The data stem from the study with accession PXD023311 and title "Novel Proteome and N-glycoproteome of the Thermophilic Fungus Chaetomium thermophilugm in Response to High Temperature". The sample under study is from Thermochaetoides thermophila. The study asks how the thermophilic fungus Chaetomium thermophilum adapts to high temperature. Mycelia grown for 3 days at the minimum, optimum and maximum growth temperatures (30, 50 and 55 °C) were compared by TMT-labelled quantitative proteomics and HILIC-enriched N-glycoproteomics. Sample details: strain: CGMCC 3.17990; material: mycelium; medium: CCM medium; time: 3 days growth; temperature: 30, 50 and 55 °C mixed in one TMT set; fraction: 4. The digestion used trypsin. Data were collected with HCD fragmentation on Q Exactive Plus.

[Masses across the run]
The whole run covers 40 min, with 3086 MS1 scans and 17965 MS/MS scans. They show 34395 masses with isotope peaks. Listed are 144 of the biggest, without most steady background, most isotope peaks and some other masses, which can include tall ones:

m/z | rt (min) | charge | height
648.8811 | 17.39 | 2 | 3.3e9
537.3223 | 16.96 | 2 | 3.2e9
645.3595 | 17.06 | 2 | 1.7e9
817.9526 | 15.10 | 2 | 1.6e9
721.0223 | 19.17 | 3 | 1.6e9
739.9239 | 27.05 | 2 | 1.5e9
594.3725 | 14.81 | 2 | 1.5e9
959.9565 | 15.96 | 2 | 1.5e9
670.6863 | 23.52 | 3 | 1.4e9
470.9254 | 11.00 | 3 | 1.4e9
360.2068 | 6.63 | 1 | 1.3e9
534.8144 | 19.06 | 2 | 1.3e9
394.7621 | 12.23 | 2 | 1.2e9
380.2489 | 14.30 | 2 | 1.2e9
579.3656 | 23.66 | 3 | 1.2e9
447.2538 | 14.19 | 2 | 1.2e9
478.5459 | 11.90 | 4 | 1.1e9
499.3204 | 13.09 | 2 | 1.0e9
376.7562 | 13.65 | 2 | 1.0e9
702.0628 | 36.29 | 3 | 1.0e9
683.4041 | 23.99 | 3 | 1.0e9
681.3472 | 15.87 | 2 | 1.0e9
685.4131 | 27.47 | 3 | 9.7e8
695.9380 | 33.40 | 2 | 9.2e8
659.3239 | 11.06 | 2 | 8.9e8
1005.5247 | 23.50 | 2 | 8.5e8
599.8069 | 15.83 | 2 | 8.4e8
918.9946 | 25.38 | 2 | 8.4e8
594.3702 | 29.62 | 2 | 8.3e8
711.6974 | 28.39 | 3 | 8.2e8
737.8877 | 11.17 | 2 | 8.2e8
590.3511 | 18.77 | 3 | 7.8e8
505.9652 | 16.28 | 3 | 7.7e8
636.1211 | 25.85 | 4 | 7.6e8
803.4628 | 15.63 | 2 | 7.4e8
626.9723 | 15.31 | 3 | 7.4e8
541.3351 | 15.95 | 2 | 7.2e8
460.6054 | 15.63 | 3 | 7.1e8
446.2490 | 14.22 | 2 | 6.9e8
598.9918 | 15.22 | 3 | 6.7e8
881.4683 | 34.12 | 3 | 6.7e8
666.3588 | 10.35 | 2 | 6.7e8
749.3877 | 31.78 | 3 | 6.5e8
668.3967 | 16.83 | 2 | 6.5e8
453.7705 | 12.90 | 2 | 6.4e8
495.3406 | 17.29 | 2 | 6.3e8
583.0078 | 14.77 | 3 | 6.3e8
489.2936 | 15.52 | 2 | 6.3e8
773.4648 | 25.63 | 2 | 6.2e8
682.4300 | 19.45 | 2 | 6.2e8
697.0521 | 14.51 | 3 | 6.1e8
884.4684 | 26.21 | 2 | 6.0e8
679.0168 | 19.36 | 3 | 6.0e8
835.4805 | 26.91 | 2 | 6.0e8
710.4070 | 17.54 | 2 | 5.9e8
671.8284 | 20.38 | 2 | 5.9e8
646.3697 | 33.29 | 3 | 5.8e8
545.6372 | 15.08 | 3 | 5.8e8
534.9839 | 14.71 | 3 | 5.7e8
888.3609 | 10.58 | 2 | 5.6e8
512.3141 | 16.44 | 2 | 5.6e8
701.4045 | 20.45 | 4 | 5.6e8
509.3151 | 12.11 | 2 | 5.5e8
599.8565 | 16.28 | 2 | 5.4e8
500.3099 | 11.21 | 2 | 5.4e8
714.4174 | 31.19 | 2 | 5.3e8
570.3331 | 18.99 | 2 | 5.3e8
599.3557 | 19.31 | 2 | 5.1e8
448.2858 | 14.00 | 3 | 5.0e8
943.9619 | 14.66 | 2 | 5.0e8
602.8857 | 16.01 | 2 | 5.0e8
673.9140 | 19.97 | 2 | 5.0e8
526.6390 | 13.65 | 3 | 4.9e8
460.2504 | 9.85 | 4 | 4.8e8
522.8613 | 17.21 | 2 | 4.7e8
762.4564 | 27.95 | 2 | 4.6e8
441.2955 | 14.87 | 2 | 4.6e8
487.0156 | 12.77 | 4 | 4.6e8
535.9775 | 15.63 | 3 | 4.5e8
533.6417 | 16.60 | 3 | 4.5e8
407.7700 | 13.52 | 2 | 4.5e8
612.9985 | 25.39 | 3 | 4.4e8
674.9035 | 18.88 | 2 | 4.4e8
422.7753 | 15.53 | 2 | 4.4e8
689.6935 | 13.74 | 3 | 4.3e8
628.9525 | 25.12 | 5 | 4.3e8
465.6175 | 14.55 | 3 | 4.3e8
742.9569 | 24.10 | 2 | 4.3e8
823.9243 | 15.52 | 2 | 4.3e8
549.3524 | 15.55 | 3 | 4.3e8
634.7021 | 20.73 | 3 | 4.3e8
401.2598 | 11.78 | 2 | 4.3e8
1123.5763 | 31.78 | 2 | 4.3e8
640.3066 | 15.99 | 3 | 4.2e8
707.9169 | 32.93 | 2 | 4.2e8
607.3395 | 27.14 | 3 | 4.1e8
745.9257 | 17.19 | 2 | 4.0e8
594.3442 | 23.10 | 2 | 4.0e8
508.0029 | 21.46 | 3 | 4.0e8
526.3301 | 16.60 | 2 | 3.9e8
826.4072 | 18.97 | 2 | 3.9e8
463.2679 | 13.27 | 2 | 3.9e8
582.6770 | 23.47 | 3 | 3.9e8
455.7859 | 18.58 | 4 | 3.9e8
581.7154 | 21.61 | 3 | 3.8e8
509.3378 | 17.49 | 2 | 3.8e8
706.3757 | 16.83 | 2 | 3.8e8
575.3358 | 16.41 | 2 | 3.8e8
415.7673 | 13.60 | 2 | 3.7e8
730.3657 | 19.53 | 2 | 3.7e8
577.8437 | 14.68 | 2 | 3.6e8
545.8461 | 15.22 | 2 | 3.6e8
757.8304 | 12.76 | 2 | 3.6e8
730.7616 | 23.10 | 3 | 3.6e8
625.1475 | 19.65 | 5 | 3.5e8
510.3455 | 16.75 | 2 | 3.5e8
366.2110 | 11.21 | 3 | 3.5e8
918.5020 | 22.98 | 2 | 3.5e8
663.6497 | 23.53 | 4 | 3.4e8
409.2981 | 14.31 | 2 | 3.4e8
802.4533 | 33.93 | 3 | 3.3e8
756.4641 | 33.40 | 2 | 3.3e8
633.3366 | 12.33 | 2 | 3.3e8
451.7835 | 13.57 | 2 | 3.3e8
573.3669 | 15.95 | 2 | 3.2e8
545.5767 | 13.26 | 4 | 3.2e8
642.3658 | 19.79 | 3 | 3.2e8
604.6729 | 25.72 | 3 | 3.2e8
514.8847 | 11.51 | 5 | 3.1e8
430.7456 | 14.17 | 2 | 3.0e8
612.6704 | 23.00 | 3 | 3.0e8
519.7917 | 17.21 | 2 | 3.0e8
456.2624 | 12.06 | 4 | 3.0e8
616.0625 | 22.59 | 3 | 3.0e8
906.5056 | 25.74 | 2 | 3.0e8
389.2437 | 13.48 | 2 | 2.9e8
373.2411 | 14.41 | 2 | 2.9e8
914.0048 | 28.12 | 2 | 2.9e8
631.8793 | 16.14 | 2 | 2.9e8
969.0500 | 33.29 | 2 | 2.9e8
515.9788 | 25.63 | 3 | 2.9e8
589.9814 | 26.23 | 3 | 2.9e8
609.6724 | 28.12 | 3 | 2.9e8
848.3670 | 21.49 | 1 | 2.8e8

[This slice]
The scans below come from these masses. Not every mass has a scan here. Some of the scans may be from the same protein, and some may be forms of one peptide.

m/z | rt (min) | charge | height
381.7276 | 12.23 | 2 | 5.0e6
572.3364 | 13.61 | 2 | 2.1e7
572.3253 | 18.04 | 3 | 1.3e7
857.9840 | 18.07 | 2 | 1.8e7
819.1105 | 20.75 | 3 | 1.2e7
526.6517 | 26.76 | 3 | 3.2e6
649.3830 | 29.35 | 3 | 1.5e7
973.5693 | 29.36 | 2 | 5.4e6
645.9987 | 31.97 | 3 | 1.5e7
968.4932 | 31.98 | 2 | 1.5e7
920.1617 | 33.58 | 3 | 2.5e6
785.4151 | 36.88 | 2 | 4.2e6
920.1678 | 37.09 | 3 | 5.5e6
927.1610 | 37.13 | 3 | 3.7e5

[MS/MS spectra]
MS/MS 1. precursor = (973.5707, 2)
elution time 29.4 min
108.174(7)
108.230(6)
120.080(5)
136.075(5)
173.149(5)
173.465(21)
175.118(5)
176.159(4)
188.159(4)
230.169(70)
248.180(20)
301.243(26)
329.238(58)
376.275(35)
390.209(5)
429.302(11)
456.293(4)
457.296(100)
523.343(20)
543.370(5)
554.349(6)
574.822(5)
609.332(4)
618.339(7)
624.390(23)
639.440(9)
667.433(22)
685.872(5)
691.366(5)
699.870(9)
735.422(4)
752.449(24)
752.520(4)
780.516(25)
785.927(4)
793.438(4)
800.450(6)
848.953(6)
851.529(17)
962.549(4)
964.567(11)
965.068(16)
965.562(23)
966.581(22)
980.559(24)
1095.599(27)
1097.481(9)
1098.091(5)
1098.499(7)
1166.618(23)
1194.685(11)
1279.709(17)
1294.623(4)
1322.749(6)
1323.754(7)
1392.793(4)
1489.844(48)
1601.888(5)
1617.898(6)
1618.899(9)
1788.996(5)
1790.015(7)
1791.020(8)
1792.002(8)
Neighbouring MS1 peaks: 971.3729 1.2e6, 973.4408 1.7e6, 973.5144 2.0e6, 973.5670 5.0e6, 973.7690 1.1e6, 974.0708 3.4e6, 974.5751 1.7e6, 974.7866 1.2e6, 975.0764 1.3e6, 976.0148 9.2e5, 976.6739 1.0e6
Candidates:
#1 (tmt)-VQPILADEVQTFK(tmt) [0.99]
Peak labels: F immonium 120.08, tag ion 230.17, a1 301.24, b1 329.24, y1 376.28, a2 429.30, b2 457.30, y2 523.34, b3 554.35, y3 624.39, a4 639.44, b4 667.43, y4-NH3 735.42, y4 752.45, a5 752.52, b5 780.52, y12-H2O(2+) 800.45, y6-H2O 962.55, precursor-H2O(2+) 964.57, precursor-H2O(2+) isotope 965.07, precursor-H2O(2+) 2nd isotope 965.56, b7 966.58, y6 980.56, y8 1166.62, b9 1194.69, y9 1279.71, b10 1322.75, b10 isotope 1323.75, y10 1392.79, y11 1489.84, y12 1617.90, y12 isotope 1618.90

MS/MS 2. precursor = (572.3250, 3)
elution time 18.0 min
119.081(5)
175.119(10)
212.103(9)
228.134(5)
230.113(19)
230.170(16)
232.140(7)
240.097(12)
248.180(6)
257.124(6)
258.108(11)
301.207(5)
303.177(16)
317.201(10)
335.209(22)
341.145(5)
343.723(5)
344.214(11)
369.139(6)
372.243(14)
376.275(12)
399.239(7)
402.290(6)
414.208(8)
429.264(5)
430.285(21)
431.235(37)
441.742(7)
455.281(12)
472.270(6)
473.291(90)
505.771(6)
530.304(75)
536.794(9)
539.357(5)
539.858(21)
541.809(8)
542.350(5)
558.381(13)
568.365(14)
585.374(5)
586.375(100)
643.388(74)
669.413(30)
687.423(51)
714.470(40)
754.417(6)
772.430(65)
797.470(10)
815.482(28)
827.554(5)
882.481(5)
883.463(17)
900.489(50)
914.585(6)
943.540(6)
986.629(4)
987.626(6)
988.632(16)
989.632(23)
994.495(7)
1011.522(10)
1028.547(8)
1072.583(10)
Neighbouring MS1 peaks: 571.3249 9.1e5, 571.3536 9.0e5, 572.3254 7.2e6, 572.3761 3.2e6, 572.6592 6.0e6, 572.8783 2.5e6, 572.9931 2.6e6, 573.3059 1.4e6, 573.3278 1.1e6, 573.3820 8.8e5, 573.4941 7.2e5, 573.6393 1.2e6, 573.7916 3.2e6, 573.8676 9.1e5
Candidates:
#1 (tmt)-AATITQQEIVQAGR [0.99]
Peak labels: y1 175.12, int(TQ-H2O) 212.10, int(VQ) 228.13, int(TQ) 230.11, tag ion 230.17, y2 232.14, int(QE-H2O) 240.10, int(QQ) 257.12, int(QE) 258.11, b1 301.21, y3 303.18, b2 372.24, y4-NH3 414.21, y4 431.24, y8-H2O(2+) 441.74, b3-H2O 455.28, b3 473.29, y9-H2O(2+) 505.77, y5 530.30, a4 558.38, b4-H2O 568.37, b4 586.38, y6 643.39, b5-H2O 669.41, b5 687.42, y7-H2O 754.42, y7 772.43, b6-H2O 797.47, b6 815.48, y8-H2O 882.48, y8-NH3 883.46, y8 900.49, b7 943.54, y9-NH3 1011.52, y9 1028.55, b8 1072.58

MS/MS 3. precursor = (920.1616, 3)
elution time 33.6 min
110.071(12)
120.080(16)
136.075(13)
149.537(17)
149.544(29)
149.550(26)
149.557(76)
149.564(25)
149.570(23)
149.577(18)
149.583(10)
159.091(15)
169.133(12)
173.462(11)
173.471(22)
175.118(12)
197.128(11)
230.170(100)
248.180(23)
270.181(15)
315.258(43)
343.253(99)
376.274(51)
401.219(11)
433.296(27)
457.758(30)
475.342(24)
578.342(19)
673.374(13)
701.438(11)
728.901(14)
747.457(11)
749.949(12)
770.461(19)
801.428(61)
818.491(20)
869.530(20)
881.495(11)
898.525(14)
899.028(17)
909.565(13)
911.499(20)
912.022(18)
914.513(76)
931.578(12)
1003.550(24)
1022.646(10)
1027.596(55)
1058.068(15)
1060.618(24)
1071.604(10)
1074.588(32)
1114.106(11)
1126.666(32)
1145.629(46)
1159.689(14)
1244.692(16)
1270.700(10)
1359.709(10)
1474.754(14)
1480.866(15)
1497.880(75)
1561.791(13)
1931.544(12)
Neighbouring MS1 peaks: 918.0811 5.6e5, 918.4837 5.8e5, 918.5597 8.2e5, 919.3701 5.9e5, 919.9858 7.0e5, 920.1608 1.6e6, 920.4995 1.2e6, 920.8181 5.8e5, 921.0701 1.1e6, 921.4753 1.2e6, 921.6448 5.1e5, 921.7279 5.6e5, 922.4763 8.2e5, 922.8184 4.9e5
Candidates:
#1 (tmt)-NSLEQLIVASN(deam)DVAASTAQLVAASR [0.98]
Peak labels: y1 175.12, tag ion 230.17, b4 673.37, b5 801.43, b6 914.51, y10 1003.55, b7 1027.60, y11 1074.59, b8 1126.67, y12 1145.63, y13 1244.69, y14 1359.71, y15 1474.75, y16 1561.79

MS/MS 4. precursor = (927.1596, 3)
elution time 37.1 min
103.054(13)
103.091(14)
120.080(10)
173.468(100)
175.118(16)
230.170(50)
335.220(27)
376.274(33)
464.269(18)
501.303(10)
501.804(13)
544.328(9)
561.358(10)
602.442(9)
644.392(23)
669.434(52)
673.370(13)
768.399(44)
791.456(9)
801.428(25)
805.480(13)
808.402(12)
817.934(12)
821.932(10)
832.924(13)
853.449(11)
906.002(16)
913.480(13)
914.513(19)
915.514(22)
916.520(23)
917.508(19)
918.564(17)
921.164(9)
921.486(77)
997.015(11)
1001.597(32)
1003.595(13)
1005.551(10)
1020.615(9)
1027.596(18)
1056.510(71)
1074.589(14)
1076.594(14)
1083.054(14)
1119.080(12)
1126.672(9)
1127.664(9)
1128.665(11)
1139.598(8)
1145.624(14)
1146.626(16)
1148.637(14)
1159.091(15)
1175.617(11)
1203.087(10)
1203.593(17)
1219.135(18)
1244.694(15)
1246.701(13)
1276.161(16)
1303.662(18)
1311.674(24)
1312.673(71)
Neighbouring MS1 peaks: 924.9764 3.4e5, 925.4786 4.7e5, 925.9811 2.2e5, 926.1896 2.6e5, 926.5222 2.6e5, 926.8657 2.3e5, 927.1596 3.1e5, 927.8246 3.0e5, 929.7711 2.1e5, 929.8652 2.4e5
Candidates:
#1 (tmt)-NSLEQLIVASNDVAASTAQLVAASR plus a sodium ion in place of a proton (+21.982 Da), site not determined [0.40]
Peak labels: y1 175.12, tag ion 230.17, b3 544.33, b4 673.37, b5 801.43, b6 914.51, b6 isotope 915.51, y9 916.52, precursor-H2O(3+) 921.16, precursor-NH3(3+) 921.49, b7 1027.60, y11 1074.59, b8 1126.67, y12 1145.62, y12 isotope 1146.63, y13 1244.69

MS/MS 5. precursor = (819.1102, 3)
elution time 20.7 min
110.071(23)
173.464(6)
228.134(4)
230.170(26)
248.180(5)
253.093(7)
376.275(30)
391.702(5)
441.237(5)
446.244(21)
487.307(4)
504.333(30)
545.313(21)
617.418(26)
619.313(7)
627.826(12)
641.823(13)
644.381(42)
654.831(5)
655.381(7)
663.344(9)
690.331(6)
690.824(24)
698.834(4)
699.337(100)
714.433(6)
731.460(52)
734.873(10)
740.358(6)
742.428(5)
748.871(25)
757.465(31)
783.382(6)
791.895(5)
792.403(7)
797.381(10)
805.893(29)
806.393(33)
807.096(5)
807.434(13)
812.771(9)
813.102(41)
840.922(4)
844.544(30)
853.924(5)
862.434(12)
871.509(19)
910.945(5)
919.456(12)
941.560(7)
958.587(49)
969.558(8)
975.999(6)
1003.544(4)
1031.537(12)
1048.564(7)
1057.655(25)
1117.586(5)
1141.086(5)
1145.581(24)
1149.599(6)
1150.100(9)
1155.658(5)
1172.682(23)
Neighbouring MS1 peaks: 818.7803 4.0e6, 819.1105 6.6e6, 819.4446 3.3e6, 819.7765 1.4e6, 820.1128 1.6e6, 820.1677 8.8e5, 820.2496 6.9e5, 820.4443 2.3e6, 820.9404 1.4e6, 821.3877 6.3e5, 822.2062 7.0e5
Candidates:
#1 (tmt)-TDVVINC(cam)NHDVNLNLQK(tmt) isolated at M+1 [0.99]
Peak labels: H immonium 110.07, int(IN) 228.13, tag ion 230.17, int(HD) 253.09, y1 376.28, b2 446.24, y2-NH3 487.31, y2 504.33, b3 545.31, y3 617.42, b9(2+) 641.82, b4 644.38, b10-H2O(2+) 690.33, b10-NH3(2+) 690.82, b10(2+) 699.34, y4-NH3 714.43, y4 731.46, b11-NH3(2+) 740.36, b11(2+) 748.87, b5 757.47, y11(2+) 792.40, b12-NH3(2+) 797.38, b12(2+) 805.89, b12(2+) isotope 806.39, precursor-H2O(3+) 812.77, precursor-NH3(3+) 813.10, y12-NH3(2+) 840.92, y5 844.54, b13-NH3(2+) 853.92, b13(2+) 862.43, b6 871.51, b14-NH3(2+) 910.95, b14(2+) 919.46, y6-NH3 941.56, y6 958.59, b15(2+) 976.00, a7 1003.54, b7 1031.54, y7 1057.66, a8 1117.59, b8 1145.58, y8-NH3 1155.66, y8 1172.68

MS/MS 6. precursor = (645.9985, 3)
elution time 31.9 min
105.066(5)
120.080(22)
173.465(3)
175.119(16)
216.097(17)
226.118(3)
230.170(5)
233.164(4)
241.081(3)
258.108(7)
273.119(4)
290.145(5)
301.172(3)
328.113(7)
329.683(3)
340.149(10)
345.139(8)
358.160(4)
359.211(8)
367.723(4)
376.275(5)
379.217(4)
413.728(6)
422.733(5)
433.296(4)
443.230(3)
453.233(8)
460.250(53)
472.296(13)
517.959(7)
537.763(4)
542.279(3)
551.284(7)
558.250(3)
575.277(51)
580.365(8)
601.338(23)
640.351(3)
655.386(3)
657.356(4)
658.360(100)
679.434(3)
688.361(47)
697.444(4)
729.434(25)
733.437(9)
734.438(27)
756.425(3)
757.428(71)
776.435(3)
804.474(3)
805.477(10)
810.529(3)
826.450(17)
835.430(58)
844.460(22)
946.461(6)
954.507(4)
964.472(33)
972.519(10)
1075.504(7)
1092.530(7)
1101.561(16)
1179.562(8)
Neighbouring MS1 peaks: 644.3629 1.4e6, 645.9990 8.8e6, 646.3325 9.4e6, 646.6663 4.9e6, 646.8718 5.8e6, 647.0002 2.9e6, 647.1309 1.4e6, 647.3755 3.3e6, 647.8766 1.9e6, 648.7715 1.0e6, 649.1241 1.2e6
Candidates:
#1 (tmt)-EIEGVSQEFLDGLDR [0.99]
Peak labels: F immonium 120.08, y1 175.12, int(SQ) 216.10, tag ion 230.17, int(QE) 258.11, y2-NH3 273.12, y2 290.15, int(SQE) 345.14, b1 359.21, y4 460.25, b2 472.30, y9-H2O(2+) 537.76, y5-NH3 558.25, y5 575.28, b3 601.34, b4-H2O 640.35, b4 658.36, y6 688.36, a5 729.43, b5 757.43, b6-H2O 826.45, y7 835.43, b6 844.46, y8-H2O 946.46, b7-H2O 954.51, y8 964.47, b7 972.52, y9-NH3 1075.50, y9 1092.53, b8 1101.56, y10 1179.56

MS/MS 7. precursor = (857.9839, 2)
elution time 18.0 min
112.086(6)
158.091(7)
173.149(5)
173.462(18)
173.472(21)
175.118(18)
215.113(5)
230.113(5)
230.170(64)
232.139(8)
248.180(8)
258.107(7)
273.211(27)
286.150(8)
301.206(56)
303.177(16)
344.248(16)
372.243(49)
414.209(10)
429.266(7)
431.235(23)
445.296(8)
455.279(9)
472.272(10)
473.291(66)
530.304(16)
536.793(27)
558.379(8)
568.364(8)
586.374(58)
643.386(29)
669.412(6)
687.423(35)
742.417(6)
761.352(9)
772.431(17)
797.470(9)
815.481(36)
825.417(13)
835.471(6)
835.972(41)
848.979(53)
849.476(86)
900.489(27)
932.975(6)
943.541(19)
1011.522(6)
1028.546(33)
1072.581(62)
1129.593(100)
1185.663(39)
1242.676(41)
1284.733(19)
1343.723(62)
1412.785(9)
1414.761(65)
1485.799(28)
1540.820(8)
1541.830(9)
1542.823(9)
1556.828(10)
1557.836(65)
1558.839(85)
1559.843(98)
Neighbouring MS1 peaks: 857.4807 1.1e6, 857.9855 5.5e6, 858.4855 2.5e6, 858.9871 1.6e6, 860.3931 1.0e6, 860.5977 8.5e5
Same neutral mass as scan 2, at another charge and at about the same time. The peaks in common include scan 2's y2, y3, y4, y5, y6, y7, y8 and y9.
Candidates:
#1 (tmt)-AATITQQEIVQAGR [0.99]
Peak labels: R-NH3 immonium 112.09, y1-NH3 158.09, y1 175.12, y2-NH3 215.11, int(TQ) 230.11, tag ion 230.17, y2 232.14, int(QE) 258.11, a1 273.21, y3-NH3 286.15, b1 301.21, y3 303.18, a2 344.25, b2 372.24, y4-NH3 414.21, y4 431.24, a3 445.30, b3-H2O 455.28, b3 473.29, y5 530.30, a4 558.38, b4-H2O 568.36, b4 586.37, y6 643.39, b5-H2O 669.41, b5 687.42, y7 772.43, b6-H2O 797.47, b6 815.48, precursor-H2O(2+) 848.98, precursor-NH3(2+) 849.48, y8 900.49, b7 943.54, y9-NH3 1011.52, y9 1028.55, b8 1072.58, y10 1129.59, b9 1185.66, y11 1242.68, b10 1284.73, y12 1343.72, b11 1412.79, y13 1414.76

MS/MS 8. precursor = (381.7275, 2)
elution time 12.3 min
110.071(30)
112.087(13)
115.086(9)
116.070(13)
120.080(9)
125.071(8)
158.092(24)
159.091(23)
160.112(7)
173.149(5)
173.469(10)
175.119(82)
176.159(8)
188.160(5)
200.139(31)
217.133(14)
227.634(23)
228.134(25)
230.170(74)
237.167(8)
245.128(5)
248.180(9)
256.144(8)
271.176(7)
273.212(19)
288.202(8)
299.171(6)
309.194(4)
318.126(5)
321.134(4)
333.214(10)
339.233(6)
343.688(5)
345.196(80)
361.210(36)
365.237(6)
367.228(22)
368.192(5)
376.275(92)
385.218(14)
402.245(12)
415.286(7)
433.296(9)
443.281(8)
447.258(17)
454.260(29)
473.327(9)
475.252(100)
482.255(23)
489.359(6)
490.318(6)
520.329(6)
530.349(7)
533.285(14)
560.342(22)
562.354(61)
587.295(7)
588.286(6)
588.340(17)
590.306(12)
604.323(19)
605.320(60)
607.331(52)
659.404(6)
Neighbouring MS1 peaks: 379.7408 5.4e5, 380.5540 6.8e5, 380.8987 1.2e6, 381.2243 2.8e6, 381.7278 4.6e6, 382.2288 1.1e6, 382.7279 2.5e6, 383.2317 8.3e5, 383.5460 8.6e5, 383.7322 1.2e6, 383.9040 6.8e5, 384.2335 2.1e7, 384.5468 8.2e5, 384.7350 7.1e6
Candidates: unidentified

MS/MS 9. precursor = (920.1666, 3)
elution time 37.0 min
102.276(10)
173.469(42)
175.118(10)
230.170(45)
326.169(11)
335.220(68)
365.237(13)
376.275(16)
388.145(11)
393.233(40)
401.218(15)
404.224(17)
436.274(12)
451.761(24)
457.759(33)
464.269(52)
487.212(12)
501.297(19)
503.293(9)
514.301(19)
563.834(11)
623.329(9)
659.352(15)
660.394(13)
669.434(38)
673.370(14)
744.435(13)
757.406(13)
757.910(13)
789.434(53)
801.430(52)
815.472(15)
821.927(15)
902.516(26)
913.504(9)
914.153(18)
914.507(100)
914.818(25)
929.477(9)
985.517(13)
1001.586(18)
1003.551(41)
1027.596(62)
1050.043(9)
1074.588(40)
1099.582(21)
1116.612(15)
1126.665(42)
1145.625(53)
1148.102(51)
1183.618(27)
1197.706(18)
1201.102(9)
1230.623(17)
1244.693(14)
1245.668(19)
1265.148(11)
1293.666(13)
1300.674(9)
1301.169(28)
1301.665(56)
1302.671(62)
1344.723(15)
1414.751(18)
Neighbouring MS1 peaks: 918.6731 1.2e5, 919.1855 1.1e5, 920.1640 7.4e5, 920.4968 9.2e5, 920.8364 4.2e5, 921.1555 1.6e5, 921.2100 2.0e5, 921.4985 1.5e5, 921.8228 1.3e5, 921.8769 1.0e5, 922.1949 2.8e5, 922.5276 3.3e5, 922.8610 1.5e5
Candidates:
#1 (tmt)-NSLEQLIVASNDVAASTAQLVAASR isolated at M+1 [0.98]
Peak labels: y1 175.12, tag ion 230.17, int(ASND) 388.15, y4 404.22, y5 503.29, b4 673.37, y7 744.44, b5 801.43, y8 815.47, precursor-NH3(3+) 914.15, b6 914.51, y10 1003.55, b7 1027.60, y11 1074.59, b8 1126.67, y12 1145.63, b9 1197.71, y13 1244.69
Further peaks fit a co-eluting peptide: (tmt)-YAPVEIVDEVIAMWEDHRK(tmt) (3+, m/z 920.16): y1 376.28, b2 464.27, b4 660.39, y3 669.43, b5 789.43, b6 902.52, y5 913.50, b7 1001.59, y6 1099.58, b8 1116.61, y7 1230.62, y8 1301.67, b10 1344.72, y9 1414.75

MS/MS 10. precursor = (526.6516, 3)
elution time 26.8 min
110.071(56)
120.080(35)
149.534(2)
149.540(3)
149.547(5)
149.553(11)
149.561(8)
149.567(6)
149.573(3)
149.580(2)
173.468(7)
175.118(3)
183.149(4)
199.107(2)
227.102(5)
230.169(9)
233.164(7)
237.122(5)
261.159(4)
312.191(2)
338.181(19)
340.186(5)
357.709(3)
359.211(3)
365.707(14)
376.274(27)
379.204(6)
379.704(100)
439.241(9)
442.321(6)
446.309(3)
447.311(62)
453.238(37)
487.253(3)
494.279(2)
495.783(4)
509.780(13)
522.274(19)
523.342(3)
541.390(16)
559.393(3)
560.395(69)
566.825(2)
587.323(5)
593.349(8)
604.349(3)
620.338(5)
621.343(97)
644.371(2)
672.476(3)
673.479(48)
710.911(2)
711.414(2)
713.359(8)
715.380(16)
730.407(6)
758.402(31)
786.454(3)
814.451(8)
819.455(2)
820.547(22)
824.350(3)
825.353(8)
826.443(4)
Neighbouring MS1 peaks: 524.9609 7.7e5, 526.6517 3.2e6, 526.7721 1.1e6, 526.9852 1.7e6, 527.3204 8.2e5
Candidates:
#1 (tmt)-EYVHFLLAK(tmt) [0.99]
Peak labels: H immonium 110.07, F immonium 120.08, tag ion 230.17, int(FL-CO) 233.16, int(FL) 261.16, b1 359.21, y1 376.27, b4(2+) 379.70, y2 447.31, b5(2+) 453.24, a2 494.28, b6(2+) 509.78, b2 522.27, y3 560.40, a3 593.35, b3 621.34, y4 673.48, a4 730.41, b4 758.40, y5 820.55

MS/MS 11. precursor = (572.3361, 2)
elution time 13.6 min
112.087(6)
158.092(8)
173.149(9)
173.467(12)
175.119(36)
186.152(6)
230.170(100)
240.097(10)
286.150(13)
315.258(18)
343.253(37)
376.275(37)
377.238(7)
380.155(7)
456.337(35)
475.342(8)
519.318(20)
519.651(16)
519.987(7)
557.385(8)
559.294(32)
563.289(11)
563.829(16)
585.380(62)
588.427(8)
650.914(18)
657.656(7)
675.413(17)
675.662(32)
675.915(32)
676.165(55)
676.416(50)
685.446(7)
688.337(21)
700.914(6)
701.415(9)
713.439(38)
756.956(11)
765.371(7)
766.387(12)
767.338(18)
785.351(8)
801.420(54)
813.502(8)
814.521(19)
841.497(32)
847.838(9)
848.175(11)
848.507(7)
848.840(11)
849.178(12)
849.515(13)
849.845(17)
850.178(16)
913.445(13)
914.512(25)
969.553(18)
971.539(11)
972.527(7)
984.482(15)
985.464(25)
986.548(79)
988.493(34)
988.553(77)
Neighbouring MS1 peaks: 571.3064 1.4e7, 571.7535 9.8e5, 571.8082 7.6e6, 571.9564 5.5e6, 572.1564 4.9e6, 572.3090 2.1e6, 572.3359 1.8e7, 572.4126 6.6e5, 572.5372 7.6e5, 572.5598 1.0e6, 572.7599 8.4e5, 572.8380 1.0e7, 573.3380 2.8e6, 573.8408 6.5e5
Candidates:
#1 (tmt)-LLEQQQR [0.99]
Peak labels: R-NH3 immonium 112.09, y1-NH3 158.09, y1 175.12, tag ion 230.17, y2-NH3 286.15, a1 315.26, b1 343.25, b2 456.34, a3 557.39, y4 559.29, precursor-NH3(2+) 563.83, b3 585.38, a4 685.45, y5 688.34, b4 713.44, y6 801.42, a5 813.50, b5 841.50, b6 969.55

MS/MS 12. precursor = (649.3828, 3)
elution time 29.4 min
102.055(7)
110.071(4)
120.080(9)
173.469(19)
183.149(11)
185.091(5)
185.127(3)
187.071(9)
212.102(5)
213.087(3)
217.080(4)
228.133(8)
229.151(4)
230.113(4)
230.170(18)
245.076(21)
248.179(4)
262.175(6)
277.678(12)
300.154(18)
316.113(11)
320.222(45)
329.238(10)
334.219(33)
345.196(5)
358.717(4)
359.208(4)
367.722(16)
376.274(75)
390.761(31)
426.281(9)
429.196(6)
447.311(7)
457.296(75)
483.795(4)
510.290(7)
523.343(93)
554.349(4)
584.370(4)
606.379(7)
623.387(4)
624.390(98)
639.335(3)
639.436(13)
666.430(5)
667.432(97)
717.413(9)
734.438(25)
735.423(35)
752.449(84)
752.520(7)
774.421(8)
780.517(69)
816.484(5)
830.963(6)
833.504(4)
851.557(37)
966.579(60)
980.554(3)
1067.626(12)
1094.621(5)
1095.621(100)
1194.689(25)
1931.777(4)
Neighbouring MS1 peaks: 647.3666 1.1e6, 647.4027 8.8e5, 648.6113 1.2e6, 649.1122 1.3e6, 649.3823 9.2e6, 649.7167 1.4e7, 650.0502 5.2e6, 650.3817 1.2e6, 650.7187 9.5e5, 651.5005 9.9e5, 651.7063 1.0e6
Same neutral mass as scan 1, at another charge and at about the same time. Shared peaks include scan 1's b5, b7, b9, y1, y2, y3, y4 and y6.
Candidates:
#1 (tmt)-VQPILADEVQTFK(tmt) [0.99]
Peak labels: E immonium 102.06, F immonium 120.08, int(LA) 185.13, int(AD) 187.07, int(QT-H2O) 212.10, int(DE-CO) 217.08, int(VQ) 228.13, int(QT) 230.11, tag ion 230.17, int(DE) 245.08, y2(2+) 262.18, int(LAD) 300.15, int(ADE) 316.11, b1 329.24, y4-H2O(2+) 367.72, y1 376.27, int(LADE) 429.20, b2 457.30, int(PILAD) 510.29, y2 523.34, b3 554.35, y3-H2O 606.38, y3 624.39, int(PILADE) 639.34, a4 639.44, b4 667.43, y4-H2O 734.44, y4-NH3 735.42, y4 752.45, a5 752.52, b5 780.52, y5-H2O 833.50, b6 851.56, b7 966.58, y6 980.55, a8 1067.63, b8 1095.62, b9 1194.69

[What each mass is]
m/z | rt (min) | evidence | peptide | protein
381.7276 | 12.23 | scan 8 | not assigned | -
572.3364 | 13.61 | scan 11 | (tmt)-LLEQQQR | Uncharacterized protein (G0S106)
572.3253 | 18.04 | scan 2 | (tmt)-AATITQQEIVQAGR | Uncharacterized protein (G0S106)
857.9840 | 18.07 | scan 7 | (tmt)-AATITQQEIVQAGR | Uncharacterized protein (G0S106)
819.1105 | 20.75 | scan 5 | (tmt)-TDVVINC(cam)NHDVNLNLQK(tmt) isolated at M+1 | Uncharacterized protein (G0S106)
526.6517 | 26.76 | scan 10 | (tmt)-EYVHFLLAK(tmt) | Uncharacterized protein (G0S106)
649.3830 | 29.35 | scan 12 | (tmt)-VQPILADEVQTFK(tmt) | Uncharacterized protein (G0S106)
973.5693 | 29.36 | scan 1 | (tmt)-VQPILADEVQTFK(tmt) | Uncharacterized protein (G0S106)
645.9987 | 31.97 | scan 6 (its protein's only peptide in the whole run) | (tmt)-EIEGVSQEFLDGLDR | Ring finger-like protein (G0SA81) (rests on one peptide)
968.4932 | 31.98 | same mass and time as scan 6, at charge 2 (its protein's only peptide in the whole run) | (tmt)-EIEGVSQEFLDGLDR | Ring finger-like protein (G0SA81) (rests on one peptide)
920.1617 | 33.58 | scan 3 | (tmt)-NSLEQLIVASN(deam)DVAASTAQLVAASR | Uncharacterized protein (G0S106)
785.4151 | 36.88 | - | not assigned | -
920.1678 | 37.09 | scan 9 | (tmt)-NSLEQLIVASNDVAASTAQLVAASR isolated at M+1 | Uncharacterized protein (G0S106)
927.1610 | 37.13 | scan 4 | (tmt)-NSLEQLIVASNDVAASTAQLVAASR with a sodium ion in place of a proton (+21.982 Da); the site is not settled (only a guess) | Uncharacterized protein (G0S106), if the peptide is right

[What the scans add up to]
- Scans 1, 2, 3, 5, 7, 9, 10, 11 and 12: 6 peptides of Uncharacterized protein (CTHT_0011900, G0S106, Chaetomium thermophilum). These scans cover residues 58-70, 118-126, 356-362, 779-795, 877-890 and 935-959 of its 1050 residues. Scan 4 may belong here too.